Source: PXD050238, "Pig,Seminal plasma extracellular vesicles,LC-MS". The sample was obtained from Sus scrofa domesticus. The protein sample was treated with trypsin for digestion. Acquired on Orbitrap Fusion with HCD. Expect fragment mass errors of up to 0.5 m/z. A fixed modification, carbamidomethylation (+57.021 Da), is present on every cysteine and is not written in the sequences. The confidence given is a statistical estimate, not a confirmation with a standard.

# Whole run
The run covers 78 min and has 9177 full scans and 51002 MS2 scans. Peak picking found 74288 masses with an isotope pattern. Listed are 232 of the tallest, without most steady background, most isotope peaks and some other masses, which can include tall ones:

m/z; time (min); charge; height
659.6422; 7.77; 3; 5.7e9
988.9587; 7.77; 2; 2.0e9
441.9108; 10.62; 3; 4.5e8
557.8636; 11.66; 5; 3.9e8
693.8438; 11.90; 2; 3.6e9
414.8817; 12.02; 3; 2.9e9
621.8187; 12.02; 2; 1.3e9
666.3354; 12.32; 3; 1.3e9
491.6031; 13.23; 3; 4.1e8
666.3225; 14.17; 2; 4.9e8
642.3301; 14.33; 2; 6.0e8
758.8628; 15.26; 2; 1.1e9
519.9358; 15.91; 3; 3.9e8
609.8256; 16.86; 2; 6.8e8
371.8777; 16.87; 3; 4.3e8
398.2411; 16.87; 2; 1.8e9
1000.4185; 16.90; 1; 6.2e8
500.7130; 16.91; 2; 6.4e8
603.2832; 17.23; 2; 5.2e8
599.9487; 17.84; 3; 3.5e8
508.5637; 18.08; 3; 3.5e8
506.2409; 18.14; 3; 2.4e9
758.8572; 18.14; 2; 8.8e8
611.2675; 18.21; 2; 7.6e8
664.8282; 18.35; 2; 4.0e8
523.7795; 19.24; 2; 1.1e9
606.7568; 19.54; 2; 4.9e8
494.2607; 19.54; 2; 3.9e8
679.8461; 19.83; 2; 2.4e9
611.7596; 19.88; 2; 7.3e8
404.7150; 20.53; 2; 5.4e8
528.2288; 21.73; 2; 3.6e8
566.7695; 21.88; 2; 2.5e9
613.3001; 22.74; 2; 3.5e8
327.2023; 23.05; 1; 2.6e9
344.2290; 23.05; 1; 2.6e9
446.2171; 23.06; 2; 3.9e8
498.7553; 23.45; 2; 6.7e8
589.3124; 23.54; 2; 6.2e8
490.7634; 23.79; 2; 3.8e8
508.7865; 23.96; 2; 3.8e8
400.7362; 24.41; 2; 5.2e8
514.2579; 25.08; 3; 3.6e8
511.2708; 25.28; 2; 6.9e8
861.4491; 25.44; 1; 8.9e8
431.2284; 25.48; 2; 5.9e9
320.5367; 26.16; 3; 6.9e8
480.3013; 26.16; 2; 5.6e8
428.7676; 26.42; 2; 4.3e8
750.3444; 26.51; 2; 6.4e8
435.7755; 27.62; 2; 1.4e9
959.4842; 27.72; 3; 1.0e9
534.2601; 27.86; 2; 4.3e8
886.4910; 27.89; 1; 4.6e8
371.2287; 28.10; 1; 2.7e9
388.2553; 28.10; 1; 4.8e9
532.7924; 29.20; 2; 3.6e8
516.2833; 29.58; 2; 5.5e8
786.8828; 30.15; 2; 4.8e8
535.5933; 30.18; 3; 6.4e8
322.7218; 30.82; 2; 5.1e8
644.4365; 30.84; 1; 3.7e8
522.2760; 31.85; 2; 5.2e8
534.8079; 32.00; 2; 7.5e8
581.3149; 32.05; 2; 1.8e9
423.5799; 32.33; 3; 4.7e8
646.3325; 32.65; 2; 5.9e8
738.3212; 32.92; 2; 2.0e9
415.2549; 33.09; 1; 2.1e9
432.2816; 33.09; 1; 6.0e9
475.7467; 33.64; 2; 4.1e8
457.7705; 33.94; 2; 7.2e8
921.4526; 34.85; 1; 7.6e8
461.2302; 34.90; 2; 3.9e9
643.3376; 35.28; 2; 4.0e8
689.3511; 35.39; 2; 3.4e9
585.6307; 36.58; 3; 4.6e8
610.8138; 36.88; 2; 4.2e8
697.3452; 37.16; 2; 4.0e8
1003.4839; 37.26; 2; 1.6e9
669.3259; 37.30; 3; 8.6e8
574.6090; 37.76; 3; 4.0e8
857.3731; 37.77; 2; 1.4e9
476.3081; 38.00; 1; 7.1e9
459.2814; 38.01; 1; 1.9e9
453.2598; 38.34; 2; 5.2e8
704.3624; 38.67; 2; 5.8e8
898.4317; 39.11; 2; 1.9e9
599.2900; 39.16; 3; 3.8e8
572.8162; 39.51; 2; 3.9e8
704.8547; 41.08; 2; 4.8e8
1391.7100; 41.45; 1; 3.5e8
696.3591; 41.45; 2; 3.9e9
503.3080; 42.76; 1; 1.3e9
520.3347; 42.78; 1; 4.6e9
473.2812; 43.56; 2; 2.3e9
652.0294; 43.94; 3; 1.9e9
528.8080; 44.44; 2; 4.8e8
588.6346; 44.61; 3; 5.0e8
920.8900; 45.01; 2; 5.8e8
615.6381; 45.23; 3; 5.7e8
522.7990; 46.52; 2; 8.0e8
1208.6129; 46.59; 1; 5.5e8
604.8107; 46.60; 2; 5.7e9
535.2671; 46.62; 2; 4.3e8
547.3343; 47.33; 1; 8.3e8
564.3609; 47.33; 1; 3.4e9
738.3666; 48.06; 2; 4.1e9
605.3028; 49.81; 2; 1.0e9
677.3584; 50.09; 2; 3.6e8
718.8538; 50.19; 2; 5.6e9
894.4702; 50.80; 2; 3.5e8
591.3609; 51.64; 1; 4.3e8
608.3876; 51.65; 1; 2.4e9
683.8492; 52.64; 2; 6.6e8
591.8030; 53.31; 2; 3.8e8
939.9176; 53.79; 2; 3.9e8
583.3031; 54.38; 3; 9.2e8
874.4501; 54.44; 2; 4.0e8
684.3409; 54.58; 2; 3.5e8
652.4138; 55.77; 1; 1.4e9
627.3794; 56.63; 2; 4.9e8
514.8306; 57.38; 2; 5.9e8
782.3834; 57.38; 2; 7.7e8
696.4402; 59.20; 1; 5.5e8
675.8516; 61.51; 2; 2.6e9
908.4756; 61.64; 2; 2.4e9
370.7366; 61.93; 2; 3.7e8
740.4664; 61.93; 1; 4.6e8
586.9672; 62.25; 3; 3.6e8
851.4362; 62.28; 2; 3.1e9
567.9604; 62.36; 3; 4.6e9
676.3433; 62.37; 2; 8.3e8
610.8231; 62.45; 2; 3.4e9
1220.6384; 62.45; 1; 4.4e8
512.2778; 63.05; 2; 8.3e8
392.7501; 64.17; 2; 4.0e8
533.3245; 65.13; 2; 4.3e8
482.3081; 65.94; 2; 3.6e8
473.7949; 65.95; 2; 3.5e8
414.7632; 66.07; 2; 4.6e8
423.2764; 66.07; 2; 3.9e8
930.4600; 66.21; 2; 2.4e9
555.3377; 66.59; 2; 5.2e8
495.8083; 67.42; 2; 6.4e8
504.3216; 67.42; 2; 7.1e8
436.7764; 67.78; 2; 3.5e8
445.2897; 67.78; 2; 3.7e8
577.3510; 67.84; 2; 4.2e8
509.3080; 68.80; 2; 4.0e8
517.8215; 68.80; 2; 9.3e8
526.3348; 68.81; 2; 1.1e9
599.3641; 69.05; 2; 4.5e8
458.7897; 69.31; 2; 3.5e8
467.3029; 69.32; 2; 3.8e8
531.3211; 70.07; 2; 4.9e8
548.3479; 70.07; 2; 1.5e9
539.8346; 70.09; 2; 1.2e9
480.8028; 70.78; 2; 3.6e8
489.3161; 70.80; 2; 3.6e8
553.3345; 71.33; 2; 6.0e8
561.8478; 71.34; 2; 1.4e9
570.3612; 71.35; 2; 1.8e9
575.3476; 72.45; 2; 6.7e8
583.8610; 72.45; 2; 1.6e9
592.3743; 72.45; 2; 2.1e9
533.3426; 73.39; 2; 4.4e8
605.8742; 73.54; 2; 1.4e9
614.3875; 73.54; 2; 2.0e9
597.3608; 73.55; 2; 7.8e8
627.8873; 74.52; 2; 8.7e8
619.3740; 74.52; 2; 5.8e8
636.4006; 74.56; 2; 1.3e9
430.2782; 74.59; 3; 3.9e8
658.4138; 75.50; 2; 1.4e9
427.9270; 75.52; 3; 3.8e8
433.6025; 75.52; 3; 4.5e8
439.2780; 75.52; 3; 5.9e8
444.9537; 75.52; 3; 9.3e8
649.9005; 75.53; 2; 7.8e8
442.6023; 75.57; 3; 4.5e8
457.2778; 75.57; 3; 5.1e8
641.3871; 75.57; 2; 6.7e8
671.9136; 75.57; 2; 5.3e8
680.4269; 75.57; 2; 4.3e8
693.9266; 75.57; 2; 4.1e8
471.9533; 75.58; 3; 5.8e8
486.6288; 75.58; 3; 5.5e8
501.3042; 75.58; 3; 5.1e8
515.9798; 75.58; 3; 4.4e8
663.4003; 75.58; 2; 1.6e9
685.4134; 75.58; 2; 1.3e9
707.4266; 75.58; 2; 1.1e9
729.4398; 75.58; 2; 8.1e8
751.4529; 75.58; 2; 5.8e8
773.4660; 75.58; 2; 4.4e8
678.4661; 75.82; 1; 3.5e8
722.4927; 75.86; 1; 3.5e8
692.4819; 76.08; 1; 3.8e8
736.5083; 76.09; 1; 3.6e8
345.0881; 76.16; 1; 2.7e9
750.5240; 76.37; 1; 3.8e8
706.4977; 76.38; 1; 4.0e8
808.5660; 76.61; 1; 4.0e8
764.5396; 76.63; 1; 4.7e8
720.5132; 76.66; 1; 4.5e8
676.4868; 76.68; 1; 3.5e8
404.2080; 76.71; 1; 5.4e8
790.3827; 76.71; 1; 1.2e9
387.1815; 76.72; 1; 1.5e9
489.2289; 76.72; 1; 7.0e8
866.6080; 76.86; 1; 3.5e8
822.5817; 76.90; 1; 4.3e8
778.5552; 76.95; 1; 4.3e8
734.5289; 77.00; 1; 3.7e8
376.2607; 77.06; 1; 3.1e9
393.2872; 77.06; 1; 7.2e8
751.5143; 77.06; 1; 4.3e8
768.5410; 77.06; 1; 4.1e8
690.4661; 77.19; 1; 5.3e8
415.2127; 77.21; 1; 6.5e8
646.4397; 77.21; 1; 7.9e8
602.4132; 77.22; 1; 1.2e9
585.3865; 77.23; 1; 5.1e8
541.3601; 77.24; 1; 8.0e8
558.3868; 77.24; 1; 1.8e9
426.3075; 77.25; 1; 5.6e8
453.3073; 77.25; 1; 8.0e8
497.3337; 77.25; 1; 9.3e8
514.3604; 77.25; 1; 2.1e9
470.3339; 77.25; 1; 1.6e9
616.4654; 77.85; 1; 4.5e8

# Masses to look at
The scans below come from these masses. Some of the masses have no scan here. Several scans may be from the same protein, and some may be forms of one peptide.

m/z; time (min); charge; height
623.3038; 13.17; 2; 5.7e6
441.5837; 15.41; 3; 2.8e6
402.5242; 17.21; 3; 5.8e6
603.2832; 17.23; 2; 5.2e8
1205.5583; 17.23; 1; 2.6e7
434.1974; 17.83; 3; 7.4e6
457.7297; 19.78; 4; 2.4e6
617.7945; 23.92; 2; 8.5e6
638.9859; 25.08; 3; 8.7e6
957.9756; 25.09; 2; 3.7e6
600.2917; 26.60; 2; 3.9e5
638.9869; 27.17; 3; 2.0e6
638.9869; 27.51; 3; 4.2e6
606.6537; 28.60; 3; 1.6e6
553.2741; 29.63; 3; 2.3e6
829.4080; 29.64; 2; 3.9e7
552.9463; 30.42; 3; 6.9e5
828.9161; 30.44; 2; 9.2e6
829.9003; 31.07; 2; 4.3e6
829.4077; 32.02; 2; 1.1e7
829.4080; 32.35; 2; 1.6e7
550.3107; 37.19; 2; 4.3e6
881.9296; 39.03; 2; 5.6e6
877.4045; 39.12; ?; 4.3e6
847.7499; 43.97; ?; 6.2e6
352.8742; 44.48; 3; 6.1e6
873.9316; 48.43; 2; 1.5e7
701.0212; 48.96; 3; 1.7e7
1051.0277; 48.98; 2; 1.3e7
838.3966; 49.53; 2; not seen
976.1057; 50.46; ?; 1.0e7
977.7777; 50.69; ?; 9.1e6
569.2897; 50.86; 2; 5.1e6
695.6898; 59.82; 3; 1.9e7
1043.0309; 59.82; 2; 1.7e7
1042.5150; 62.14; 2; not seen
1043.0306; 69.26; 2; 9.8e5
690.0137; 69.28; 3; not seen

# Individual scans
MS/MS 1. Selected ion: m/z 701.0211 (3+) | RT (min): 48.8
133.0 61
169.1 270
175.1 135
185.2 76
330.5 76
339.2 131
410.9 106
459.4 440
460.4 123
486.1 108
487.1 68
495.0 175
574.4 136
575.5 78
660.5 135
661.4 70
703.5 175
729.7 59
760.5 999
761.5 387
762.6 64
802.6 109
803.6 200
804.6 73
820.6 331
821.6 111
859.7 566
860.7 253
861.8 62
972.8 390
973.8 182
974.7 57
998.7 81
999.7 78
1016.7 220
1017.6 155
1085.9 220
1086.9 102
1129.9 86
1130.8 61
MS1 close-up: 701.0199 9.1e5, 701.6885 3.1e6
ID: QPLSSM(+15.99)CPVIIVGEDGQVR (very high)
Peak assignments: 760.5 [y7], 859.7 [y8], 459.4 [y4], 972.8 [y9], 761.5 [y7 isotope], 820.6 [b7], 860.7 [y8 isotope], 1085.9 [y10], 1016.7 [b9], 803.6 [b7-NH3], 973.8 [y9 isotope], 703.5 [y6], 1017.6 [b9 isotope], 574.4 [y5], 175.1 [y1], 660.5 [b6], 339.2 [b3], 460.4 [y4 isotope], 821.6 [b7 isotope], 802.6 [b7-H2O], 410.9 [b7^2], 1086.9 [y10 isotope], 1129.9 [b10], 804.6 [b7-NH3 isotope], 661.4 [b6 isotope], 1130.8 [b10 isotope]

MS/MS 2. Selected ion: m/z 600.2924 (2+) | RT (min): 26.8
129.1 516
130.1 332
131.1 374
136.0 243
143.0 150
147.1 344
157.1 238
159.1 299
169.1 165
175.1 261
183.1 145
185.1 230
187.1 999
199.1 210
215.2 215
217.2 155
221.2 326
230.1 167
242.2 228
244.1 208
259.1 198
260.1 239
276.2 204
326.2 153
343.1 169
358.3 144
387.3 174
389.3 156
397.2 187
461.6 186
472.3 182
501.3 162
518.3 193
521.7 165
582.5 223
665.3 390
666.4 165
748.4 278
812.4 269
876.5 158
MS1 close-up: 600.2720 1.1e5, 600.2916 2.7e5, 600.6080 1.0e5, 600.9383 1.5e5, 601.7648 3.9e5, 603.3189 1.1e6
ID: SATQM(+15.99)FELTR (very high)
Peak assignments: 665.3 [y5], 131.1 [a2], 159.1 [b2], 812.4 [y6], 175.1 [y1], 260.1 [b3], 157.1 [y1-H2O], 242.2 [b3-H2O], 276.2 [y2], 518.3 [y4], 666.4 [y5 isotope], 389.3 [y3]

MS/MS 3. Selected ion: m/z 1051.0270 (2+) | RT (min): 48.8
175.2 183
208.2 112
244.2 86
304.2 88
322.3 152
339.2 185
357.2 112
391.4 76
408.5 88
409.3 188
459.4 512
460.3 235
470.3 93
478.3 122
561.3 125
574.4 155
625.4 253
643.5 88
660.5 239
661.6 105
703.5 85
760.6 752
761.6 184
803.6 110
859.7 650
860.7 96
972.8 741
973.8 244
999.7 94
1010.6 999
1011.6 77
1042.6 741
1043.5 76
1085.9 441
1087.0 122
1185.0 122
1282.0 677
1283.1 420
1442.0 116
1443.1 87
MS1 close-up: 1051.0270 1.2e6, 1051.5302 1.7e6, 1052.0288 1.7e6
The same neutral mass as scan 1, in a different charge state and at about the same time. Shared peaks include scan 1's y1, y4, y5, y6, y7, y8, y9 and y10.
ID: QPLSSM(+15.99)CPVIIVGEDGQVR (very high)
Peak assignments: 760.6 [y7], 972.8 [y9], 1282.0 [y12], 859.7 [y8], 459.4 [y4], 1085.9 [y10], 1283.1 [y12 isotope], 973.8 [y9 isotope], 660.5 [b6], 409.3 [b4-NH3], 339.2 [b3], 761.6 [y7 isotope], 175.2 [y1], 574.4 [y5], 322.3 [b3-NH3], 1087.0 [y10 isotope], 1185.0 [y11], 1442.0 [y13], 208.2 [b2-H2O], 803.6 [b7-NH3], 661.6 [b6 isotope], 860.7 [y8 isotope], 999.7 [b9-NH3], 643.5 [b6-NH3], 408.5 [b4-H2O], 1443.1 [y13 isotope], 703.5 [y6]

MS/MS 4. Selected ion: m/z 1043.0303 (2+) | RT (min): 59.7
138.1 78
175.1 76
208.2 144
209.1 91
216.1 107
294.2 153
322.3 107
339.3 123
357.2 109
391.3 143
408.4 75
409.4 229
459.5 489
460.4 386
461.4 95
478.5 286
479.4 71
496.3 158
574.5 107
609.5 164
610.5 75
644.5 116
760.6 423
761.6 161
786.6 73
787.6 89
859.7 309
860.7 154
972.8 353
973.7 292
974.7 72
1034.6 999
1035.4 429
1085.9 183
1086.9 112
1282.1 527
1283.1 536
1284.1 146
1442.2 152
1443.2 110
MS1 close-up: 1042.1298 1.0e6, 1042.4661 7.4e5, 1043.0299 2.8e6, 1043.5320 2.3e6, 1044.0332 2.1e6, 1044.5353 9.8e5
Against scan 3, this peptide measures about 15.99 Da lighter. The peaks in common include scan 3's y4, y5, y7, y8, y9, y10, y12 and y13. Shifted by that mass: that scan's b6 to 644.5.
ID: QPLSSMCPVIIVGEDGQVR (very high)
Peak assignments: 1283.1 [y12 isotope], 1282.1 [y12], 459.5 [y4], 760.6 [y7], 972.8 [y9], 859.7 [y8], 409.4 [b4-NH3], 1085.9 [y10], 761.6 [y7 isotope], 496.3 [b5-NH3], 860.7 [y8 isotope], 1442.2 [y13], 208.2 [b2-H2O], 339.3 [b3], 644.5 [b6], 1086.9 [y10 isotope], 1443.2 [y13 isotope], 574.5 [y5], 322.3 [b3-NH3], 787.6 [b7-NH3], 175.1 [y1], 408.4 [b4-H2O], 786.6 [b7-H2O]

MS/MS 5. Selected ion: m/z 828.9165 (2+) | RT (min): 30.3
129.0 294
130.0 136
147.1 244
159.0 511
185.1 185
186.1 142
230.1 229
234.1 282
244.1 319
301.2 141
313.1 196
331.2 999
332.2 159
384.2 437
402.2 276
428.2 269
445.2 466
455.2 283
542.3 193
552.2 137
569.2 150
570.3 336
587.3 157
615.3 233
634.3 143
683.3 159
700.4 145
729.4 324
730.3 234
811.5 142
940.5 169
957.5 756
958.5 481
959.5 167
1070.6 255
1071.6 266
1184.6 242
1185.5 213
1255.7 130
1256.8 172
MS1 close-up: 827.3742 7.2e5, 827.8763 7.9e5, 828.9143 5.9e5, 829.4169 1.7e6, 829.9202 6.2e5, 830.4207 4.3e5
ID: TGAGDANIEVNGLNPSK (very high)
Peak assignments: 331.2 [y3], 957.5 [y9], 159.0 [b2], 958.5 [y9 isotope], 445.2 [y4], 384.2 [b5-H2O], 570.3 [b7-NH3], 729.4 [y7], 129.0 [y1-H2O], 455.2 [b6-H2O], 234.1 [y2], 402.2 [b5], 428.2 [y4-NH3], 1070.6 [y10], 147.1 [y1], 1184.6 [y11], 615.3 [y6], 230.1 [b3], 1185.5 [y11 isotope], 313.1 [y3-H2O], 940.5 [y9-NH3], 683.3 [b8-NH3], 587.3 [b7], 569.2 [b7-H2O], 700.4 [b8], 811.5 [y8-NH3 or b9-H2O], 1255.7 [y12]

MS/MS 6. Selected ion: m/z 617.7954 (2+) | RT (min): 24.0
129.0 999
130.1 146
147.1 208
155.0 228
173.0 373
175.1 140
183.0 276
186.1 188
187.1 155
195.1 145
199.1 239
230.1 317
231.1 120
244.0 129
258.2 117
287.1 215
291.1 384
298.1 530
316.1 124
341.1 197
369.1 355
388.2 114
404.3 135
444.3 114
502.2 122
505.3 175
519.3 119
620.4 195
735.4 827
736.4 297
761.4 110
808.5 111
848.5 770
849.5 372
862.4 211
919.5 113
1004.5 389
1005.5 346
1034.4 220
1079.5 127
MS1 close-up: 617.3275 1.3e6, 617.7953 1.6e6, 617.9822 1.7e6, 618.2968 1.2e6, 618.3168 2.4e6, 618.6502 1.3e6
ID: EADAIDDTLGSK (very high)
Peak assignments: 735.4 [y7], 848.5 [y8], 298.1 [b3-H2O], 291.1 [y3], 173.0 [a2], 849.5 [y8 isotope], 369.1 [b4-H2O], 736.4 [y7 isotope], 183.0 [b2-H2O], 1034.4 [y10], 147.1 [y1], 620.4 [y6], 505.3 [y5], 404.3 [y4], 316.1 [b3], 919.5 [y9]

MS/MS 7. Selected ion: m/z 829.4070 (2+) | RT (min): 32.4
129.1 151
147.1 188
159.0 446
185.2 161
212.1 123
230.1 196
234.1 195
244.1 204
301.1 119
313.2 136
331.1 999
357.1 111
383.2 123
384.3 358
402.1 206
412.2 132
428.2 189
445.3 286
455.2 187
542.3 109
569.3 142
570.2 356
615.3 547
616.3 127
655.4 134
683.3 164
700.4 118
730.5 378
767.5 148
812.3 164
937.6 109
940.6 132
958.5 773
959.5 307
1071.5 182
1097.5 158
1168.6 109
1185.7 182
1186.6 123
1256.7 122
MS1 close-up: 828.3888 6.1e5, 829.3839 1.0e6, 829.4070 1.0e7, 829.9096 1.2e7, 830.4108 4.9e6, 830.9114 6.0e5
Compared with scan 5, this peptide measures about 0.98 Da heavier. Shared peaks include that scan's b3, b5, b8, y1, y2, y3, y4 and y6.
ID: TGAGDANIEVN(+0.98)GLNPSK (high)
Peak assignments: 331.1 [y3], 958.5 [y9], 615.3 [y6], 159.0 [b2], 730.5 [y7], 570.2 [b7-NH3], 959.5 [y9 isotope], 445.3 [y4], 402.1 [b5], 230.1 [b3], 234.1 [y2], 428.2 [y4-NH3], 147.1 [y1], 455.2 [b6-H2O], 1185.7 [y11], 1071.5 [y10], 683.3 [b8-NH3], 812.3 [b9-NH3], 129.1 [y1-H2O], 569.3 [b7-H2O], 313.2 [y3-H2O], 616.3 [y6 isotope], 212.1 [b3-H2O], 1186.6 [y11 isotope], 1256.7 [y12], 700.4 [b8], 1168.6 [y11-NH3]

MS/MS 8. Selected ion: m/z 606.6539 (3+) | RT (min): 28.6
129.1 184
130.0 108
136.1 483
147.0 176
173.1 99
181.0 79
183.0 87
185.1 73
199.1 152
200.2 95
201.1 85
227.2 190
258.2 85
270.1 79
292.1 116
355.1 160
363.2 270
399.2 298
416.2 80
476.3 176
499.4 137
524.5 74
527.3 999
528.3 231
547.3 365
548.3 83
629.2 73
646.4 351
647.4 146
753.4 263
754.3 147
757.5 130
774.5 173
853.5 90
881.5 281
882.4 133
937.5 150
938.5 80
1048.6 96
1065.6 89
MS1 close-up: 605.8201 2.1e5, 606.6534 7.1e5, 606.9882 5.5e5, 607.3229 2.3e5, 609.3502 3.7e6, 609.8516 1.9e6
ID: RLEQPEQYQVALSEK (very high)
Peak assignments: 527.3 [b4], 136.1 [Imm-Y], 547.3 [y5], 646.4 [y6], 399.2 [b3], 881.5 [b7], 363.2 [y3], 753.4 [b6], 528.3 [b4 isotope], 129.1 [a1 or y1-H2O], 147.0 [y1], 476.3 [y4], 774.5 [y7], 937.5 [y8], 754.3 [b6 isotope], 647.4 [y6 isotope], 499.4 [a4], 882.4 [b7 isotope], 1065.6 [y9], 258.2 [y2-H2O], 548.3 [y5 isotope], 938.5 [y8 isotope], 270.1 [b2], 524.5 [y9-H2O^2]

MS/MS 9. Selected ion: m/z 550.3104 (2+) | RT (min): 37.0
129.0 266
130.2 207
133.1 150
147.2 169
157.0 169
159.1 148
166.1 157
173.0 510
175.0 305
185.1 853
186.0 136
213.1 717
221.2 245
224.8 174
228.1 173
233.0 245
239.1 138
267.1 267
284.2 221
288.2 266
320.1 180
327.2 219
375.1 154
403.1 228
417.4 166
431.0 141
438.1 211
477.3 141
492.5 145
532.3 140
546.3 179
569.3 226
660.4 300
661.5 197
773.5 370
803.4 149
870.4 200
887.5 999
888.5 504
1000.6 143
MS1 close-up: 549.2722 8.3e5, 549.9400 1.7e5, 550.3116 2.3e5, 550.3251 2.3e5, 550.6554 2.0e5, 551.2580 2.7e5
ID: VLNLNEELR (very high)
Peak assignments: 887.5 [y7], 185.1 [a2], 213.1 [b2], 888.5 [y7 isotope], 773.5 [y6], 175.0 [y1], 660.4 [y5], 288.2 [y2], 327.2 [b3], 546.3 [y4], 417.4 [y3], 1000.6 [y8]

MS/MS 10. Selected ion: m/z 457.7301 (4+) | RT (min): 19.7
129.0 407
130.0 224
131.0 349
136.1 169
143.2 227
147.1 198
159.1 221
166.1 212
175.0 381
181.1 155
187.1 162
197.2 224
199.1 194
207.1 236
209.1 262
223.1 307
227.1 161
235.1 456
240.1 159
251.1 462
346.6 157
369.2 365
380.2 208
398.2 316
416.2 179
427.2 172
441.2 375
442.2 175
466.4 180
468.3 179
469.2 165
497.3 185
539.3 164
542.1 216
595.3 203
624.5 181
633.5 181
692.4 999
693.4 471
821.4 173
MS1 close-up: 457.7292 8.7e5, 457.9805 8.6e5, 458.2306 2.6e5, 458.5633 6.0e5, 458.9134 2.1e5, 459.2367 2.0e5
ID: VCAHLGLGAQEPHPGER (very high)
Peak assignments: 692.4 [y6], 693.4 [y6 isotope], 235.1 [b4^2], 175.0 [y1], 595.3 [y5], 624.5 [y12^2], 466.4 [y8-H2O^2], 468.3 [b4], 821.4 [y7], 539.3 [y10^2], 181.1 [y3^2]

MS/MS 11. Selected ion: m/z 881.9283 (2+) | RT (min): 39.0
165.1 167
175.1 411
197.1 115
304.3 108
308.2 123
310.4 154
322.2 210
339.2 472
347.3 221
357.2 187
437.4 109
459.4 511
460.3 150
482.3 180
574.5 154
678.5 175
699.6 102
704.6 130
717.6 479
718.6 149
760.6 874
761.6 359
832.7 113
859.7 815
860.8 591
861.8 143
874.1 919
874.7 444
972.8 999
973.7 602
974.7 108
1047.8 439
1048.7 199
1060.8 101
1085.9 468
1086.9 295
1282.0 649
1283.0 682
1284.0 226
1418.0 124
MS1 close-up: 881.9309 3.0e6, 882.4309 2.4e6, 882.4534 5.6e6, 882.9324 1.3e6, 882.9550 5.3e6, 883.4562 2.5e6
Against scan 3, the neutral mass is about 338.20 Da lighter. Shared peaks include scan 3's y4, y5, y7, y8, y9, y10 and y12. Shifted by that mass: scan 3's b6 to 322.2 (b3 here).
ID: SSM(+15.99)CPVIIVGEDGQVR (very high)
Peak assignments: 972.8 [y9], 760.6 [y7], 859.7 [y8], 1282.0 [y12], 973.7 [y9 isotope], 459.4 [y4], 1085.9 [y10], 175.1 [b2 or y1], 761.6 [y7 isotope], 1086.9 [y10 isotope], 322.2 [b3], 482.3 [b4], 678.5 [b6], 574.5 [y5], 460.3 [y4 isotope], 304.3 [b3-H2O], 1060.8 [b10]

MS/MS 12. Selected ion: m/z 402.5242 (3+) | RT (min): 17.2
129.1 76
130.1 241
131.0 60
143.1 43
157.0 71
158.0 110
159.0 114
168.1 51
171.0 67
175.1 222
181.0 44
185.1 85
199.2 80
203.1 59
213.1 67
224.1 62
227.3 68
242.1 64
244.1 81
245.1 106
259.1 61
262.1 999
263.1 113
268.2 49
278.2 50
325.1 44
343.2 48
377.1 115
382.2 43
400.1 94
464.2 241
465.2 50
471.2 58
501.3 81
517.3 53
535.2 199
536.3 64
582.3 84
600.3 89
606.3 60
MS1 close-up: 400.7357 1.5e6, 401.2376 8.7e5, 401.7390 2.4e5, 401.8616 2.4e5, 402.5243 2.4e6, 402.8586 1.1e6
ID: TPSGWAAASDSR (very high)
Peak assignments: 262.1 [y2], 464.2 [y4], 175.1 [y1], 535.2 [y5], 377.1 [y3], 159.0 [Imm-W], 158.0 [y1-NH3], 245.1 [y2-NH3], 600.3 [b6], 582.3 [b6-H2O], 501.3 [a5], 244.1 [y2-H2O], 199.2 [b2], 171.0 [a2], 536.3 [y5 isotope], 606.3 [y6], 517.3 [y5-H2O], 465.2 [y4 isotope], 343.2 [b4], 325.1 [b4-H2O]

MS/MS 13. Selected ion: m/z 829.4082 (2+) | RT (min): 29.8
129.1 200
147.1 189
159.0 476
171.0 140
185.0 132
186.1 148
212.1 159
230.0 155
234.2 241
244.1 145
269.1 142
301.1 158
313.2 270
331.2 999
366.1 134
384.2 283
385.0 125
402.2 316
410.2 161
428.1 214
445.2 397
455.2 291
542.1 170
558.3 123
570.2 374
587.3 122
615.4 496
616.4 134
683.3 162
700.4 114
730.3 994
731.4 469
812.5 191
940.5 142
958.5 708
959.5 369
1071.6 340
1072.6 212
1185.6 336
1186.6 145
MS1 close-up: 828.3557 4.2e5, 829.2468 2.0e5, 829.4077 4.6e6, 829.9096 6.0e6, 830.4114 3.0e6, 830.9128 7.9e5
The same precursor as scan 7, but 3 min earlier. Shared peaks include that scan's y2, y3, y4, y6, y7, y9, y10 and y11.
ID: TGAGDANIEVN(+0.98)GLNPSK (high)
Peak assignments: 331.2 [y3], 730.3 [y7], 958.5 [y9], 615.4 [y6], 159.0 [b2], 731.4 [y7 isotope], 445.2 [y4], 570.2 [b7-NH3], 959.5 [y9 isotope], 1071.6 [y10], 1185.6 [y11], 402.2 [b5], 455.2 [b6-H2O], 384.2 [b5-H2O], 313.2 [y3-H2O], 234.2 [y2], 428.1 [y4-NH3], 1072.6 [y10 isotope], 129.1 [y1-H2O], 812.5 [y8-NH3 or b9-NH3], 147.1 [y1], 683.3 [b8-NH3], 212.1 [b3-H2O], 230.0 [b3], 1186.6 [y11 isotope], 269.1 [b4-H2O], 940.5 [y9-H2O], 616.4 [y6 isotope], 558.3 [y5], 587.3 [b7], 700.4 [b8]

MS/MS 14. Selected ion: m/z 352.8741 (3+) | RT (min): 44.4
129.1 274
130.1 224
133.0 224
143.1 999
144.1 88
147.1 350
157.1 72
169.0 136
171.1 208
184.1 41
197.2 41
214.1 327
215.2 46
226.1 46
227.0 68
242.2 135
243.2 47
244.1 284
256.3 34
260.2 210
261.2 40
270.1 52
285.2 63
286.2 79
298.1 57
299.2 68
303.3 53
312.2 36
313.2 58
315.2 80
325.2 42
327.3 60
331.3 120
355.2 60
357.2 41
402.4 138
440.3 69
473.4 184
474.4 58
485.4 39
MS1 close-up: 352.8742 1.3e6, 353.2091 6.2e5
ID: GIDQAVAAALK (very high)
Peak assignments: 143.1 [a2], 147.1 [y1], 129.1 [y1-H2O], 260.2 [y2], 171.1 [b2], 473.4 [y5], 402.4 [y4], 242.2 [y2-H2O], 331.3 [y3], 286.2 [b3], 474.4 [y5 isotope], 485.4 [b5]

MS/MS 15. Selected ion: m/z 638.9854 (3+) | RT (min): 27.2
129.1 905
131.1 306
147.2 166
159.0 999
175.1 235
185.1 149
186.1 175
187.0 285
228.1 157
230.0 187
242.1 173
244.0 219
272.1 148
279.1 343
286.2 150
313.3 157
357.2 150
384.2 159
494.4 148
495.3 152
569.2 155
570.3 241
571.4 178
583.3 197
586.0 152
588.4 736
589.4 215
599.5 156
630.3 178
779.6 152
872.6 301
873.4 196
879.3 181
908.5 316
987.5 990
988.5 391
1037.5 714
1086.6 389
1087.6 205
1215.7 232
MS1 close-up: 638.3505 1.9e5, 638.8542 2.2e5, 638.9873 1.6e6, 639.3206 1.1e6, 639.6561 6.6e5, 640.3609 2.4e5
Relative to scan 13, this peptide measures about 257.13 Da heavier. Recurring here: that scan's b2, b3 and y1. Moved by the same mass: that scan's y3 to 588.4 (y5 here), y6 to 872.6 (y8 here), y7 to 987.5 (y9 here), y9 to 1215.7 (y11 here).
ID: TGAGDANIEVN(+0.98)GLNPSKEK (moderate); or TGAGDANIEVNGLN(+0.98)PSKEK (very low)
Peak assignments (first sequence): 159.0 [b2], 987.5 [y9], 129.1 [y1-H2O], 588.4 [y5], 988.5 [y9 isotope], 1086.6 [y10], 131.1 [a2], 872.6 [y8], 570.3 [b7-NH3 or y5-H2O], 1215.7 [y11], 589.4 [y5 isotope], 1087.6 [y10 isotope], 873.4 [y8 isotope], 230.0 [b3], 879.3 [y17^2], 147.2 [y1], 384.2 [b5-H2O], 599.5 [y11-H2O^2 or y18-H2O^3], 569.2 [b7-H2O], 494.4 [y9^2]

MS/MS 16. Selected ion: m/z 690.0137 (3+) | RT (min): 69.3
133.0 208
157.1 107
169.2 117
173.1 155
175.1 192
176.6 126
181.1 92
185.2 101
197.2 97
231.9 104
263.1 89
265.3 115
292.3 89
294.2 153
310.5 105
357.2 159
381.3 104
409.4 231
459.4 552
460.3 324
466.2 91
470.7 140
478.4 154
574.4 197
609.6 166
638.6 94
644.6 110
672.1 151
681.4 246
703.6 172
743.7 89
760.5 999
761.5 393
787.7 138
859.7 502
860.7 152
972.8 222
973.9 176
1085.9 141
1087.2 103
Relative to scan 4, this peptide measures about 17.03 Da lighter. Shared peaks include that scan's y1, y4, y5, y7, y8, y9 and y10.
ID: (-17.03)-QPLSSMCPVIIVGEDGQVR (very high)
Peak assignments: 760.5 [y7], 459.4 [y4], 859.7 [y8], 761.5 [y7 isotope], 409.4 [b4], 972.8 [y9], 574.4 [y5], 175.1 [y1], 973.9 [y9 isotope], 703.6 [y6], 609.6 [b6-H2O], 860.7 [y8 isotope], 1085.9 [y10]

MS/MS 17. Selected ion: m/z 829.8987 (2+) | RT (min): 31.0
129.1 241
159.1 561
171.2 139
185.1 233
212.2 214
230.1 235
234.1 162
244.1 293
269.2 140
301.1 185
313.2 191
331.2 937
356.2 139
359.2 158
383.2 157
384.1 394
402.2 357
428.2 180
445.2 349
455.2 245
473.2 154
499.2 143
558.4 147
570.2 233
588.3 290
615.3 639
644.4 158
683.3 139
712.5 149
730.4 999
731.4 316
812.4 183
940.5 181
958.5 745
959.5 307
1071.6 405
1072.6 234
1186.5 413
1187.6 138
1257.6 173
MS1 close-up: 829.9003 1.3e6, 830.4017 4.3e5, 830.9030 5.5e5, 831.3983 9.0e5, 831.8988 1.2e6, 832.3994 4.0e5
Relative to scan 13, the neutral mass is about 0.98 Da heavier. Recurring here: that scan's y2, y3, y4, y5, y6, y7, y9 and y10.
ID: TGAGDAN(+0.98)IEVN(+0.98)GLNPSK (very high)
Peak assignments: 730.4 [y7], 331.2 [y3], 958.5 [y9], 615.3 [y6], 159.1 [b2], 1186.5 [y11], 1071.6 [y10], 384.1 [b5-H2O], 402.2 [b5], 445.2 [y4], 731.4 [y7 isotope], 959.5 [y9 isotope], 588.3 [b7], 455.2 [b6-H2O], 129.1 [y1-H2O], 230.1 [b3], 1072.6 [y10 isotope], 570.2 [b7-H2O], 212.2 [b3-H2O], 313.2 [y3-H2O], 812.4 [y8-NH3 or b9-H2O], 940.5 [y9-H2O], 428.2 [y4-NH3], 1257.6 [y12], 234.1 [y2], 473.2 [b6], 558.4 [y5], 269.2 [b4-H2O], 683.3 [b8-H2O], 1187.6 [y11 isotope]

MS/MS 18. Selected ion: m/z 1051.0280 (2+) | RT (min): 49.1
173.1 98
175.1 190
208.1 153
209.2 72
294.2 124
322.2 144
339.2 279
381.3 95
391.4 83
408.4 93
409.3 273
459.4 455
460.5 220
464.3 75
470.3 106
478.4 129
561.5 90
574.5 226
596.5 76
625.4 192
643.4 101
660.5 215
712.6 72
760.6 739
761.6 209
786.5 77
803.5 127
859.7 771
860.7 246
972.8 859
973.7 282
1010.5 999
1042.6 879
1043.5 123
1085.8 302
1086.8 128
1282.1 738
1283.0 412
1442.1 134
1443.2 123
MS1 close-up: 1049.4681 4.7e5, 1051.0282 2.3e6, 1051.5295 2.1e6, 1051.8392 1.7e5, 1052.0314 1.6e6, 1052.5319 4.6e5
The same neutral mass as scan 1, in a different charge state and at about the same time. Recurring here: that scan's b6, y4, y5, y7, y8, y9 and y10.
ID: QPLSSM(+15.99)CPVIIVGEDGQVR (very high)
Peak assignments: 972.8 [y9], 859.7 [y8], 760.6 [y7], 1282.1 [y12], 459.4 [y4], 1283.0 [y12 isotope], 1085.8 [y10], 973.7 [y9 isotope], 409.3 [b4-NH3], 860.7 [y8 isotope], 574.5 [y5], 660.5 [b6], 761.6 [y7 isotope], 322.2 [b3-NH3], 1442.1 [y13], 1086.8 [y10 isotope], 803.5 [b7-NH3], 1443.2 [y13 isotope], 643.4 [b6-NH3], 408.4 [b4-H2O], 712.6 [y13-H2O^2]

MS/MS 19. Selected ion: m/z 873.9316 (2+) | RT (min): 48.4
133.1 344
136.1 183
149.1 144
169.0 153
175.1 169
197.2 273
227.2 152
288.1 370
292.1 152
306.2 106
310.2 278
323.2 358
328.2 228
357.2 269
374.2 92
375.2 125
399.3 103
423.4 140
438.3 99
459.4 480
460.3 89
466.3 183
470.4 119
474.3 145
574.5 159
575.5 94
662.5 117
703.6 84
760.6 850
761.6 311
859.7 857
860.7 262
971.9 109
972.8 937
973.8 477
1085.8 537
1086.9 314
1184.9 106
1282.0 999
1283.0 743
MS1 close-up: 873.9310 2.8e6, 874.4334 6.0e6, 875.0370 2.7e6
Against scan 11, the neutral mass is about 15.99 Da lighter. Shared peaks include that scan's y4, y5, y7, y8, y9, y10 and y12. Shifted by that mass: that scan's b3 to 306.2, b4 to 466.3, b6 to 662.5.
ID: SSMCPVIIVGEDGQVR (very high)
Peak assignments: 1282.0 [y12], 972.8 [y9], 859.7 [y8], 760.6 [y7], 1283.0 [y12 isotope], 1085.8 [y10], 459.4 [y4], 973.8 [y9 isotope], 288.1 [b3-H2O], 1086.9 [y10 isotope], 761.6 [y7 isotope], 860.7 [y8 isotope], 466.3 [b4], 175.1 [b2 or y1], 574.5 [y5], 662.5 [b6], 306.2 [b3], 1184.9 [y11], 438.3 [a4], 460.3 [y4 isotope], 703.6 [y6]

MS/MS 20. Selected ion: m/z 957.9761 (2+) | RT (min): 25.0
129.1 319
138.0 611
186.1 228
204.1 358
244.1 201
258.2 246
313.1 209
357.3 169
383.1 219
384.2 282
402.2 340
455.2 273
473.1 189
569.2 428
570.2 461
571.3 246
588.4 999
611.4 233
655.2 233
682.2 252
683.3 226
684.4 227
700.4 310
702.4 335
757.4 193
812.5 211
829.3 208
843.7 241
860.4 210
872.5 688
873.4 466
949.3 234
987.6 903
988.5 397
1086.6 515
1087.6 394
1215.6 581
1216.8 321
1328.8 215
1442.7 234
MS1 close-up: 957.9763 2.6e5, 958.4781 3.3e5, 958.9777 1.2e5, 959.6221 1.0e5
Compared with scan 17, the neutral mass is about 256.15 Da heavier. Recurring here: that scan's b5 and b6. Shifted by that mass: scan 17's y11 to 1442.7 (y13 here).
ID: TGAGDANIEVN(+0.98)GLNPSKEK (very high)
Peak assignments: 588.4 [y5], 987.6 [y9], 872.5 [y8], 1215.6 [y11], 1086.6 [y10], 873.4 [y8 isotope], 570.2 [b7-NH3], 569.2 [b7-H2O], 988.5 [y9 isotope], 1087.6 [y10 isotope], 402.2 [b5], 702.4 [y6], 1216.8 [y11 isotope], 129.1 [y1-H2O], 700.4 [b8], 384.2 [b5-H2O], 455.2 [b6-H2O], 682.2 [b8-H2O], 258.2 [y2-H2O], 843.7 [y16^2], 949.3 [prec-H2O^2], 1442.7 [y13], 684.4 [y6-H2O], 1328.8 [y12], 812.5 [b9-NH3], 829.3 [b9], 757.4 [y14^2], 473.1 [b6]

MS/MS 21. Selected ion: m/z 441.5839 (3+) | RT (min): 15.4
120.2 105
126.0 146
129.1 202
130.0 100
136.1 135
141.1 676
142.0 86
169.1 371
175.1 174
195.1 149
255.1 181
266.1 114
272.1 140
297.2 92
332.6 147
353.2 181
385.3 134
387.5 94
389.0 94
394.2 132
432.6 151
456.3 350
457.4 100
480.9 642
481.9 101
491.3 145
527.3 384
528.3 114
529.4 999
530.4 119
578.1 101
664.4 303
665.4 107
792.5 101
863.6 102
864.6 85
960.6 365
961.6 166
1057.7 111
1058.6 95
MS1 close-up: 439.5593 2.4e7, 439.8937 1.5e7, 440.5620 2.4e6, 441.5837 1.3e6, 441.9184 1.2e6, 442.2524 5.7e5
ID: PAPPPAQHAALPR (high)
Peak assignments: 529.4 [y10^2], 141.1 [a2], 480.9 [y9^2], 527.3 [y5], 169.1 [b2], 960.6 [y9], 456.3 [y4], 664.4 [y6], 353.2 [y10^3], 175.1 [y1], 961.6 [y9 isotope], 432.6 [y8^2], 332.6 [y6^2], 272.1 [y2], 385.3 [y3], 266.1 [b3], 528.3 [y5 isotope], 1057.7 [y10], 665.4 [y6 isotope], 863.6 [y8], 792.5 [y7], 578.1 [y11^2], 457.4 [y4 isotope], 1058.6 [y10 isotope]

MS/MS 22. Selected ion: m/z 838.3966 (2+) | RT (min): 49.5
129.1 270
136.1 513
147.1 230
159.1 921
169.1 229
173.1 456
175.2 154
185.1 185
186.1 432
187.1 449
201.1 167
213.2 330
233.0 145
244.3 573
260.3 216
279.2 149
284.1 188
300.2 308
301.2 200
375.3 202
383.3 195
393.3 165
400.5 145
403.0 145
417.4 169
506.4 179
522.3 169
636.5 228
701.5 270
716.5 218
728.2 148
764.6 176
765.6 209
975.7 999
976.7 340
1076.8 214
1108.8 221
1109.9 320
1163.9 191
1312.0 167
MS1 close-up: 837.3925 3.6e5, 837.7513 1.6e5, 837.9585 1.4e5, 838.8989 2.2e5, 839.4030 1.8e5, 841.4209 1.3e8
ID: GQDPDSTPLENFN(+0.98)IK (very high)
Peak assignments: 975.7 [y8], 186.1 [b2], 976.7 [y8 isotope], 129.1 [y1-H2O], 701.5 [b7], 147.1 [y1], 169.1 [b2-NH3], 636.5 [y5], 260.3 [y2], 1076.8 [y9], 765.6 [y6], 375.3 [y3], 1163.9 [y10], 284.1 [b3-NH3], 522.3 [y4]

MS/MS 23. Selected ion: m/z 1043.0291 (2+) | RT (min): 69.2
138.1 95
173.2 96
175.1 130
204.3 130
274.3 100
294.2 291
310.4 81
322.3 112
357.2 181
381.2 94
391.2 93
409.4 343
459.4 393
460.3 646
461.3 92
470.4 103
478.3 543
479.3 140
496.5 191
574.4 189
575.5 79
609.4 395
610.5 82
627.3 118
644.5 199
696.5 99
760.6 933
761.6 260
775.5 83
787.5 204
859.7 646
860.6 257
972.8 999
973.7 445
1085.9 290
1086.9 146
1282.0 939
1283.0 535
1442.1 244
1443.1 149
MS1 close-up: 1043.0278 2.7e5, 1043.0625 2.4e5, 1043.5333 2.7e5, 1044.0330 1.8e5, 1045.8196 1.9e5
The same precursor as scan 4, but 9 min later. The peaks in common include scan 4's y4, y5, y7, y8, y9, y10, y12 and y13.
ID: QPLSSMCPVIIVGEDGQVR (very high)
Peak assignments: 972.8 [y9], 1282.0 [y12], 760.6 [y7], 859.7 [y8], 1283.0 [y12 isotope], 973.7 [y9 isotope], 459.4 [y4], 409.4 [b4-NH3], 1085.9 [y10], 761.6 [y7 isotope], 860.6 [y8 isotope], 1442.1 [y13], 787.5 [b7-NH3], 644.5 [b6], 496.5 [b5-NH3], 574.4 [y5], 1443.1 [y13 isotope], 1086.9 [y10 isotope], 175.1 [y1], 627.3 [b6-NH3], 322.3 [b3-NH3], 274.3 [y2], 575.5 [y5 isotope]

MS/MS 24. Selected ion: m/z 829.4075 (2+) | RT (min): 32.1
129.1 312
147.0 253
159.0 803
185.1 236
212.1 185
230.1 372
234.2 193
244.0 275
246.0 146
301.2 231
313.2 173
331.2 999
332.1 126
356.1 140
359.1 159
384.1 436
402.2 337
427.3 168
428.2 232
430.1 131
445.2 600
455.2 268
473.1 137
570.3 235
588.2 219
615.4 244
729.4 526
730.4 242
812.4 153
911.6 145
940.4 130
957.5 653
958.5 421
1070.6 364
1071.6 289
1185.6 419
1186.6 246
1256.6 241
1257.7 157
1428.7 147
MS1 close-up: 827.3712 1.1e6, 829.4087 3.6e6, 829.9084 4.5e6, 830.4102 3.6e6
The same precursor as scan 7 and at about the same time. A modification may sit on another residue here, which would move the fragments between the two sites. Recurring here: scan 7's b5, y1, y2, y3, y4, y6, y11 and y12.
ID: TGAGDAN(+0.98)IEVNGLNPSK (moderate); or TGAGDANIEVN(+0.98)GLNPSK (very low)
Peak assignments (first sequence): 331.2 [y3], 159.0 [b2], 957.5 [y9], 445.2 [y4], 729.4 [y7], 384.1 [b5-H2O], 958.5 [y9 isotope], 1185.6 [y11], 230.1 [b3], 1070.6 [y10], 402.2 [b5], 129.1 [y1-H2O], 1071.6 [y10 isotope], 455.2 [b6-H2O], 147.0 [y1], 1186.6 [y11 isotope], 615.4 [y6], 730.4 [y7 isotope], 1256.6 [y12], 570.3 [b7-H2O], 428.2 [y4-NH3], 588.2 [b7], 234.2 [y2], 212.1 [b3-H2O], 313.2 [y3-H2O], 427.3 [y4-H2O], 1257.7 [y12 isotope], 812.4 [b9-H2O], 1428.7 [y14], 473.1 [b6], 940.4 [y9-NH3]

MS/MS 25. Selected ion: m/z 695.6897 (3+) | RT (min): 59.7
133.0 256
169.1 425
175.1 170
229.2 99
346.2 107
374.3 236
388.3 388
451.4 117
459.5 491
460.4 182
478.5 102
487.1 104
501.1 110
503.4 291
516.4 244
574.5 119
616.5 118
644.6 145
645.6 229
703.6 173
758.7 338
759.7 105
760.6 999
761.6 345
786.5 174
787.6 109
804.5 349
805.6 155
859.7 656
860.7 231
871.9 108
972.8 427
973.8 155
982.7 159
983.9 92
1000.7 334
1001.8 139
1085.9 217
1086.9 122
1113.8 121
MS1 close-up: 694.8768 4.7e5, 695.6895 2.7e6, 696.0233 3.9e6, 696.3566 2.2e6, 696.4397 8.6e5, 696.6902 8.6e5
Same neutral mass as scan 4, at another charge and at about the same time. Shared peaks include that scan's b6, y4, y5, y7, y8, y9 and y10.
ID: QPLSSMCPVIIVGEDGQVR (very high)
Peak assignments: 760.6 [y7], 859.7 [y8], 459.5 [y4], 972.8 [y9], 804.5 [b7], 761.6 [y7 isotope], 1000.7 [b9], 860.7 [y8 isotope], 1085.9 [y10], 460.4 [y4 isotope], 786.5 [b7-H2O], 703.6 [y6], 982.7 [b9-H2O], 805.6 [b7 isotope], 973.8 [y9 isotope], 644.6 [b6], 1001.8 [b9 isotope], 1086.9 [y10 isotope], 1113.8 [b10], 574.5 [y5], 501.1 [b9^2], 487.1 [y9^2], 983.9 [b9-H2O isotope]

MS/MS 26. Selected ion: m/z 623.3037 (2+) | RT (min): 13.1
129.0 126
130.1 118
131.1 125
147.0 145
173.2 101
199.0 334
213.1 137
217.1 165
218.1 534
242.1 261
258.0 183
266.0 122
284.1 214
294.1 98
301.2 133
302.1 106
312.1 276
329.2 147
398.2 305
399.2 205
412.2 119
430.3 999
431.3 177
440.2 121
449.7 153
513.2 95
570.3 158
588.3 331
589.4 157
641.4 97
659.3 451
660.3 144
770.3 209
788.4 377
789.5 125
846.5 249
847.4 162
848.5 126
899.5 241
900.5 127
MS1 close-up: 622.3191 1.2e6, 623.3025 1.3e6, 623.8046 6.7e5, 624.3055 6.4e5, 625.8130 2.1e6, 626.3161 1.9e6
ID: ESLQEAGTPN(+0.98)AK (very high)
Peak assignments: 430.3 [y4], 218.1 [y2], 659.3 [y7], 788.4 [y8], 199.0 [b2-H2O], 588.3 [y6], 312.1 [b3-H2O], 770.3 [y8-H2O], 431.3 [y4 isotope], 217.1 [b2], 570.3 [b5-NH3 or y6-H2O], 589.4 [y6 isotope], 147.0 [y1], 660.3 [y7 isotope], 789.5 [y8 isotope], 440.2 [b4-H2O], 412.2 [y4-H2O], 641.4 [y7-H2O or b6-NH3], 513.2 [y5-H2O]

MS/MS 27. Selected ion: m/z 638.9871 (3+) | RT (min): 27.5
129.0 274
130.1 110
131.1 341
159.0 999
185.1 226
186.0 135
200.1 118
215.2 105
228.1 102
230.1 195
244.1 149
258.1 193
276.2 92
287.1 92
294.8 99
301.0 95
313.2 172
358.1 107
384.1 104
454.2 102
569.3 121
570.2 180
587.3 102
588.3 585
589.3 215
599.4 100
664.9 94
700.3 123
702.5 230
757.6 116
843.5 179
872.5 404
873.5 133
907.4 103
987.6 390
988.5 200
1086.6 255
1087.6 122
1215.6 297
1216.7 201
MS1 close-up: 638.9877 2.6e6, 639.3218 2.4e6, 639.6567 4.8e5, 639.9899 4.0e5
The same neutral mass as scan 20, at another charge, but 3 min later. Shared peaks include that scan's y5, y6, y8, y9, y10, y11, y14^2 and y16^2.
ID: TGAGDANIEVN(+0.98)GLNPSKEK (high)
Peak assignments: 159.0 [b2], 588.3 [y5], 872.5 [y8], 987.6 [y9], 131.1 [a2], 1215.6 [y11], 129.0 [y1-H2O], 1086.6 [y10], 702.5 [y6], 589.3 [y5 isotope], 1216.7 [y11 isotope], 988.5 [y9 isotope], 230.1 [b3], 258.1 [y2-H2O], 570.2 [b7-NH3 or y5-H2O], 843.5 [y16^2], 873.5 [y8 isotope], 700.3 [b8], 1087.6 [y10 isotope], 569.3 [b7-H2O], 757.6 [y14^2], 384.1 [b5-H2O], 907.4 [y18^2], 587.3 [b7], 294.8 [y5^2], 664.9 [y12^2], 276.2 [y2], 287.1 [b4]

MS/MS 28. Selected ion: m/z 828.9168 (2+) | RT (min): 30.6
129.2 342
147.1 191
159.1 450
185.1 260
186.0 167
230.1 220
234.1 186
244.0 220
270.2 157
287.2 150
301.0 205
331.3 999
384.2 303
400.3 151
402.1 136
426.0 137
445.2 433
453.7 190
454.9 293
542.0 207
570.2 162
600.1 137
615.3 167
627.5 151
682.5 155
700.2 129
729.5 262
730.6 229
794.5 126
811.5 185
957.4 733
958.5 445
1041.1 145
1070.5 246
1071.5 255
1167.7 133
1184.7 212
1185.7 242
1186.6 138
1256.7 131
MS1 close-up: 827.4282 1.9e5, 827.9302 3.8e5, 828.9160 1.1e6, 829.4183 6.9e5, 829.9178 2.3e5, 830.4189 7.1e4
Same precursor as scan 5 and at about the same time. Shared peaks include scan 5's y2, y3, y4, y6, y7, y9, y10 and y11.
ID: TGAGDANIEVNGLNPSK (very high)
Peak assignments: 331.3 [y3], 957.4 [y9], 159.1 [b2], 958.5 [y9 isotope], 445.2 [y4], 129.2 [y1-H2O], 384.2 [b5-H2O], 729.5 [y7], 1070.5 [y10], 230.1 [b3], 1184.7 [y11], 147.1 [y1], 234.1 [y2], 811.5 [y8-NH3], 615.3 [y6], 570.2 [b7-NH3], 287.2 [b4], 402.1 [b5], 700.2 [b8]

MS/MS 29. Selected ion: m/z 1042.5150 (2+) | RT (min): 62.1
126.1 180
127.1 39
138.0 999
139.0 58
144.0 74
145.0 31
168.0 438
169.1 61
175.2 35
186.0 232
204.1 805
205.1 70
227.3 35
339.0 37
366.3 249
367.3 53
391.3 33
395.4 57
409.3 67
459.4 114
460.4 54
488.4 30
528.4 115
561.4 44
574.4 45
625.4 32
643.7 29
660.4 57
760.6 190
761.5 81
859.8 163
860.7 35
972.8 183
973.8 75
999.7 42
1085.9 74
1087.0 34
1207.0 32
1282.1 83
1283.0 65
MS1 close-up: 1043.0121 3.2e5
Against scan 16, the neutral mass is about 16.00 Da heavier. The peaks in common include that scan's b4, y1, y4, y5, y7, y8, y9 and y10.
ID: (-17.03)-QPLSSM(+15.99)CPVIIVGEDGQVR (very high)
Peak assignments: 760.6 [y7], 972.8 [y9], 859.8 [y8], 459.4 [y4], 1282.1 [y12], 761.5 [y7 isotope], 973.8 [y9 isotope], 1085.9 [y10], 409.3 [b4], 1283.0 [y12 isotope], 574.4 [y5], 999.7 [b9], 860.7 [y8 isotope], 175.2 [y1], 1087.0 [y10 isotope], 391.3 [b4-H2O], 625.4 [b6-H2O], 643.7 [b6]

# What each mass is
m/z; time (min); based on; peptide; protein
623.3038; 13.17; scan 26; ESLQEAGTPN(+0.98)AK; Monocarboxylate transporter 1 (A0A480XCC1)
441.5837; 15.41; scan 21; PAPPPAQHAALPR; -
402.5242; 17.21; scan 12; TPSGWAAASDSR; GGT1
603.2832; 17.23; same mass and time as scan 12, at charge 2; TPSGWAAASDSR; GGT1
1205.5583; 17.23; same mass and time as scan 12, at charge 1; TPSGWAAASDSR; GGT1
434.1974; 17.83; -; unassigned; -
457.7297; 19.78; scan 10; VCAHLGLGAQEPHPGER; NAPRT
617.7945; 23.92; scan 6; EADAIDDTLGSK; DAAM1
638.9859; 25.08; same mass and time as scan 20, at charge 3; TGAGDANIEVN(+0.98)GLNPSKEK; Monocarboxylate transporter 1 (A0A480XCC1)
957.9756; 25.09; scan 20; TGAGDANIEVN(+0.98)GLNPSKEK; Monocarboxylate transporter 1 (A0A480XCC1)
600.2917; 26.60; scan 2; SATQM(+15.99)FELTR; DAAM1
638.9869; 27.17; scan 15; TGAGDANIEVN(+0.98)GLNPSKEK (site uncertain); Monocarboxylate transporter 1 (A0A480XCC1)
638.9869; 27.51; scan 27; TGAGDANIEVN(+0.98)GLNPSKEK; Monocarboxylate transporter 1 (A0A480XCC1)
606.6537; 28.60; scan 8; RLEQPEQYQVALSEK; NAPRT
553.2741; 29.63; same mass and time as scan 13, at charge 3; TGAGDANIEVN(+0.98)GLNPSK; Monocarboxylate transporter 1 (A0A480XCC1)
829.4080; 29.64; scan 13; TGAGDANIEVN(+0.98)GLNPSK; Monocarboxylate transporter 1 (A0A480XCC1)
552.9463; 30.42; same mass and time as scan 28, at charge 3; TGAGDANIEVNGLNPSK; Monocarboxylate transporter 1 (A0A480XCC1)
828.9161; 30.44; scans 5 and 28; TGAGDANIEVNGLNPSK; Monocarboxylate transporter 1 (A0A480XCC1)
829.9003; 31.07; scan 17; TGAGDAN(+0.98)IEVN(+0.98)GLNPSK; Monocarboxylate transporter 1 (A0A480XCC1)
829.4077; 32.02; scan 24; TGAGDAN(+0.98)IEVNGLNPSK (site uncertain); Monocarboxylate transporter 1 (A0A480XCC1)
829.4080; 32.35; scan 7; TGAGDANIEVN(+0.98)GLNPSK; Monocarboxylate transporter 1 (A0A480XCC1)
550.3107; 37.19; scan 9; VLNLNEELR; DAAM1
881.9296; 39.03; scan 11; SSM(+15.99)CPVIIVGEDGQVR; GGT1
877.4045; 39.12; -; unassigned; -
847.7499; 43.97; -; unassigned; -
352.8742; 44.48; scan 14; GIDQAVAAALK; GGT1
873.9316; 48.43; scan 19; SSMCPVIIVGEDGQVR; GGT1
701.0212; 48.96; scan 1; QPLSSM(+15.99)CPVIIVGEDGQVR; GGT1
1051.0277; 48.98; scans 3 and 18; QPLSSM(+15.99)CPVIIVGEDGQVR; GGT1
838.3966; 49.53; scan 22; GQDPDSTPLENFN(+0.98)IK; DAAM1
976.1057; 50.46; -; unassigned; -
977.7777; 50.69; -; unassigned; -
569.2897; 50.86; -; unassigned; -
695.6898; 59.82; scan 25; QPLSSMCPVIIVGEDGQVR; GGT1
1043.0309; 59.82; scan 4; QPLSSMCPVIIVGEDGQVR; GGT1
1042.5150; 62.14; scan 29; (-17.03)-QPLSSM(+15.99)CPVIIVGEDGQVR; GGT1
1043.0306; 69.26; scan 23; QPLSSMCPVIIVGEDGQVR; GGT1
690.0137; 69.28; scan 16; (-17.03)-QPLSSMCPVIIVGEDGQVR; GGT1

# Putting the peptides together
- Scans 1, 3, 4, 11, 12, 14, 16, 18, 19, 23, 25 and 29: 4 peptides of Glutathione hydrolase 1 proenzyme (GGT1, P20735). These scans cover residues 447-465, 517-527 and 549-560 of its 568 residues.
- Scans 2, 6, 9 and 22: 4 peptides of Disheveled-associated activator of morphogenesis 1 (DAAM1, A0A8D0PX90). These scans cover residues 359-368, 419-433, 668-679 and 871-879 of its 1078 residues.
- Scans 5, 7, 13, 15, 17, 20, 24, 26, 27 and 28: 3 peptides of Monocarboxylate transporter 1 (A0A480XCC1). These scans cover residues 212-242 of its 491 residues.
- Scans 8 and 10: 2 peptides of Nicotinate phosphoribosyltransferase (NAPRT, A0A8D1GQD1). These scans cover residues 456-472 and 713-727 of its 741 residues.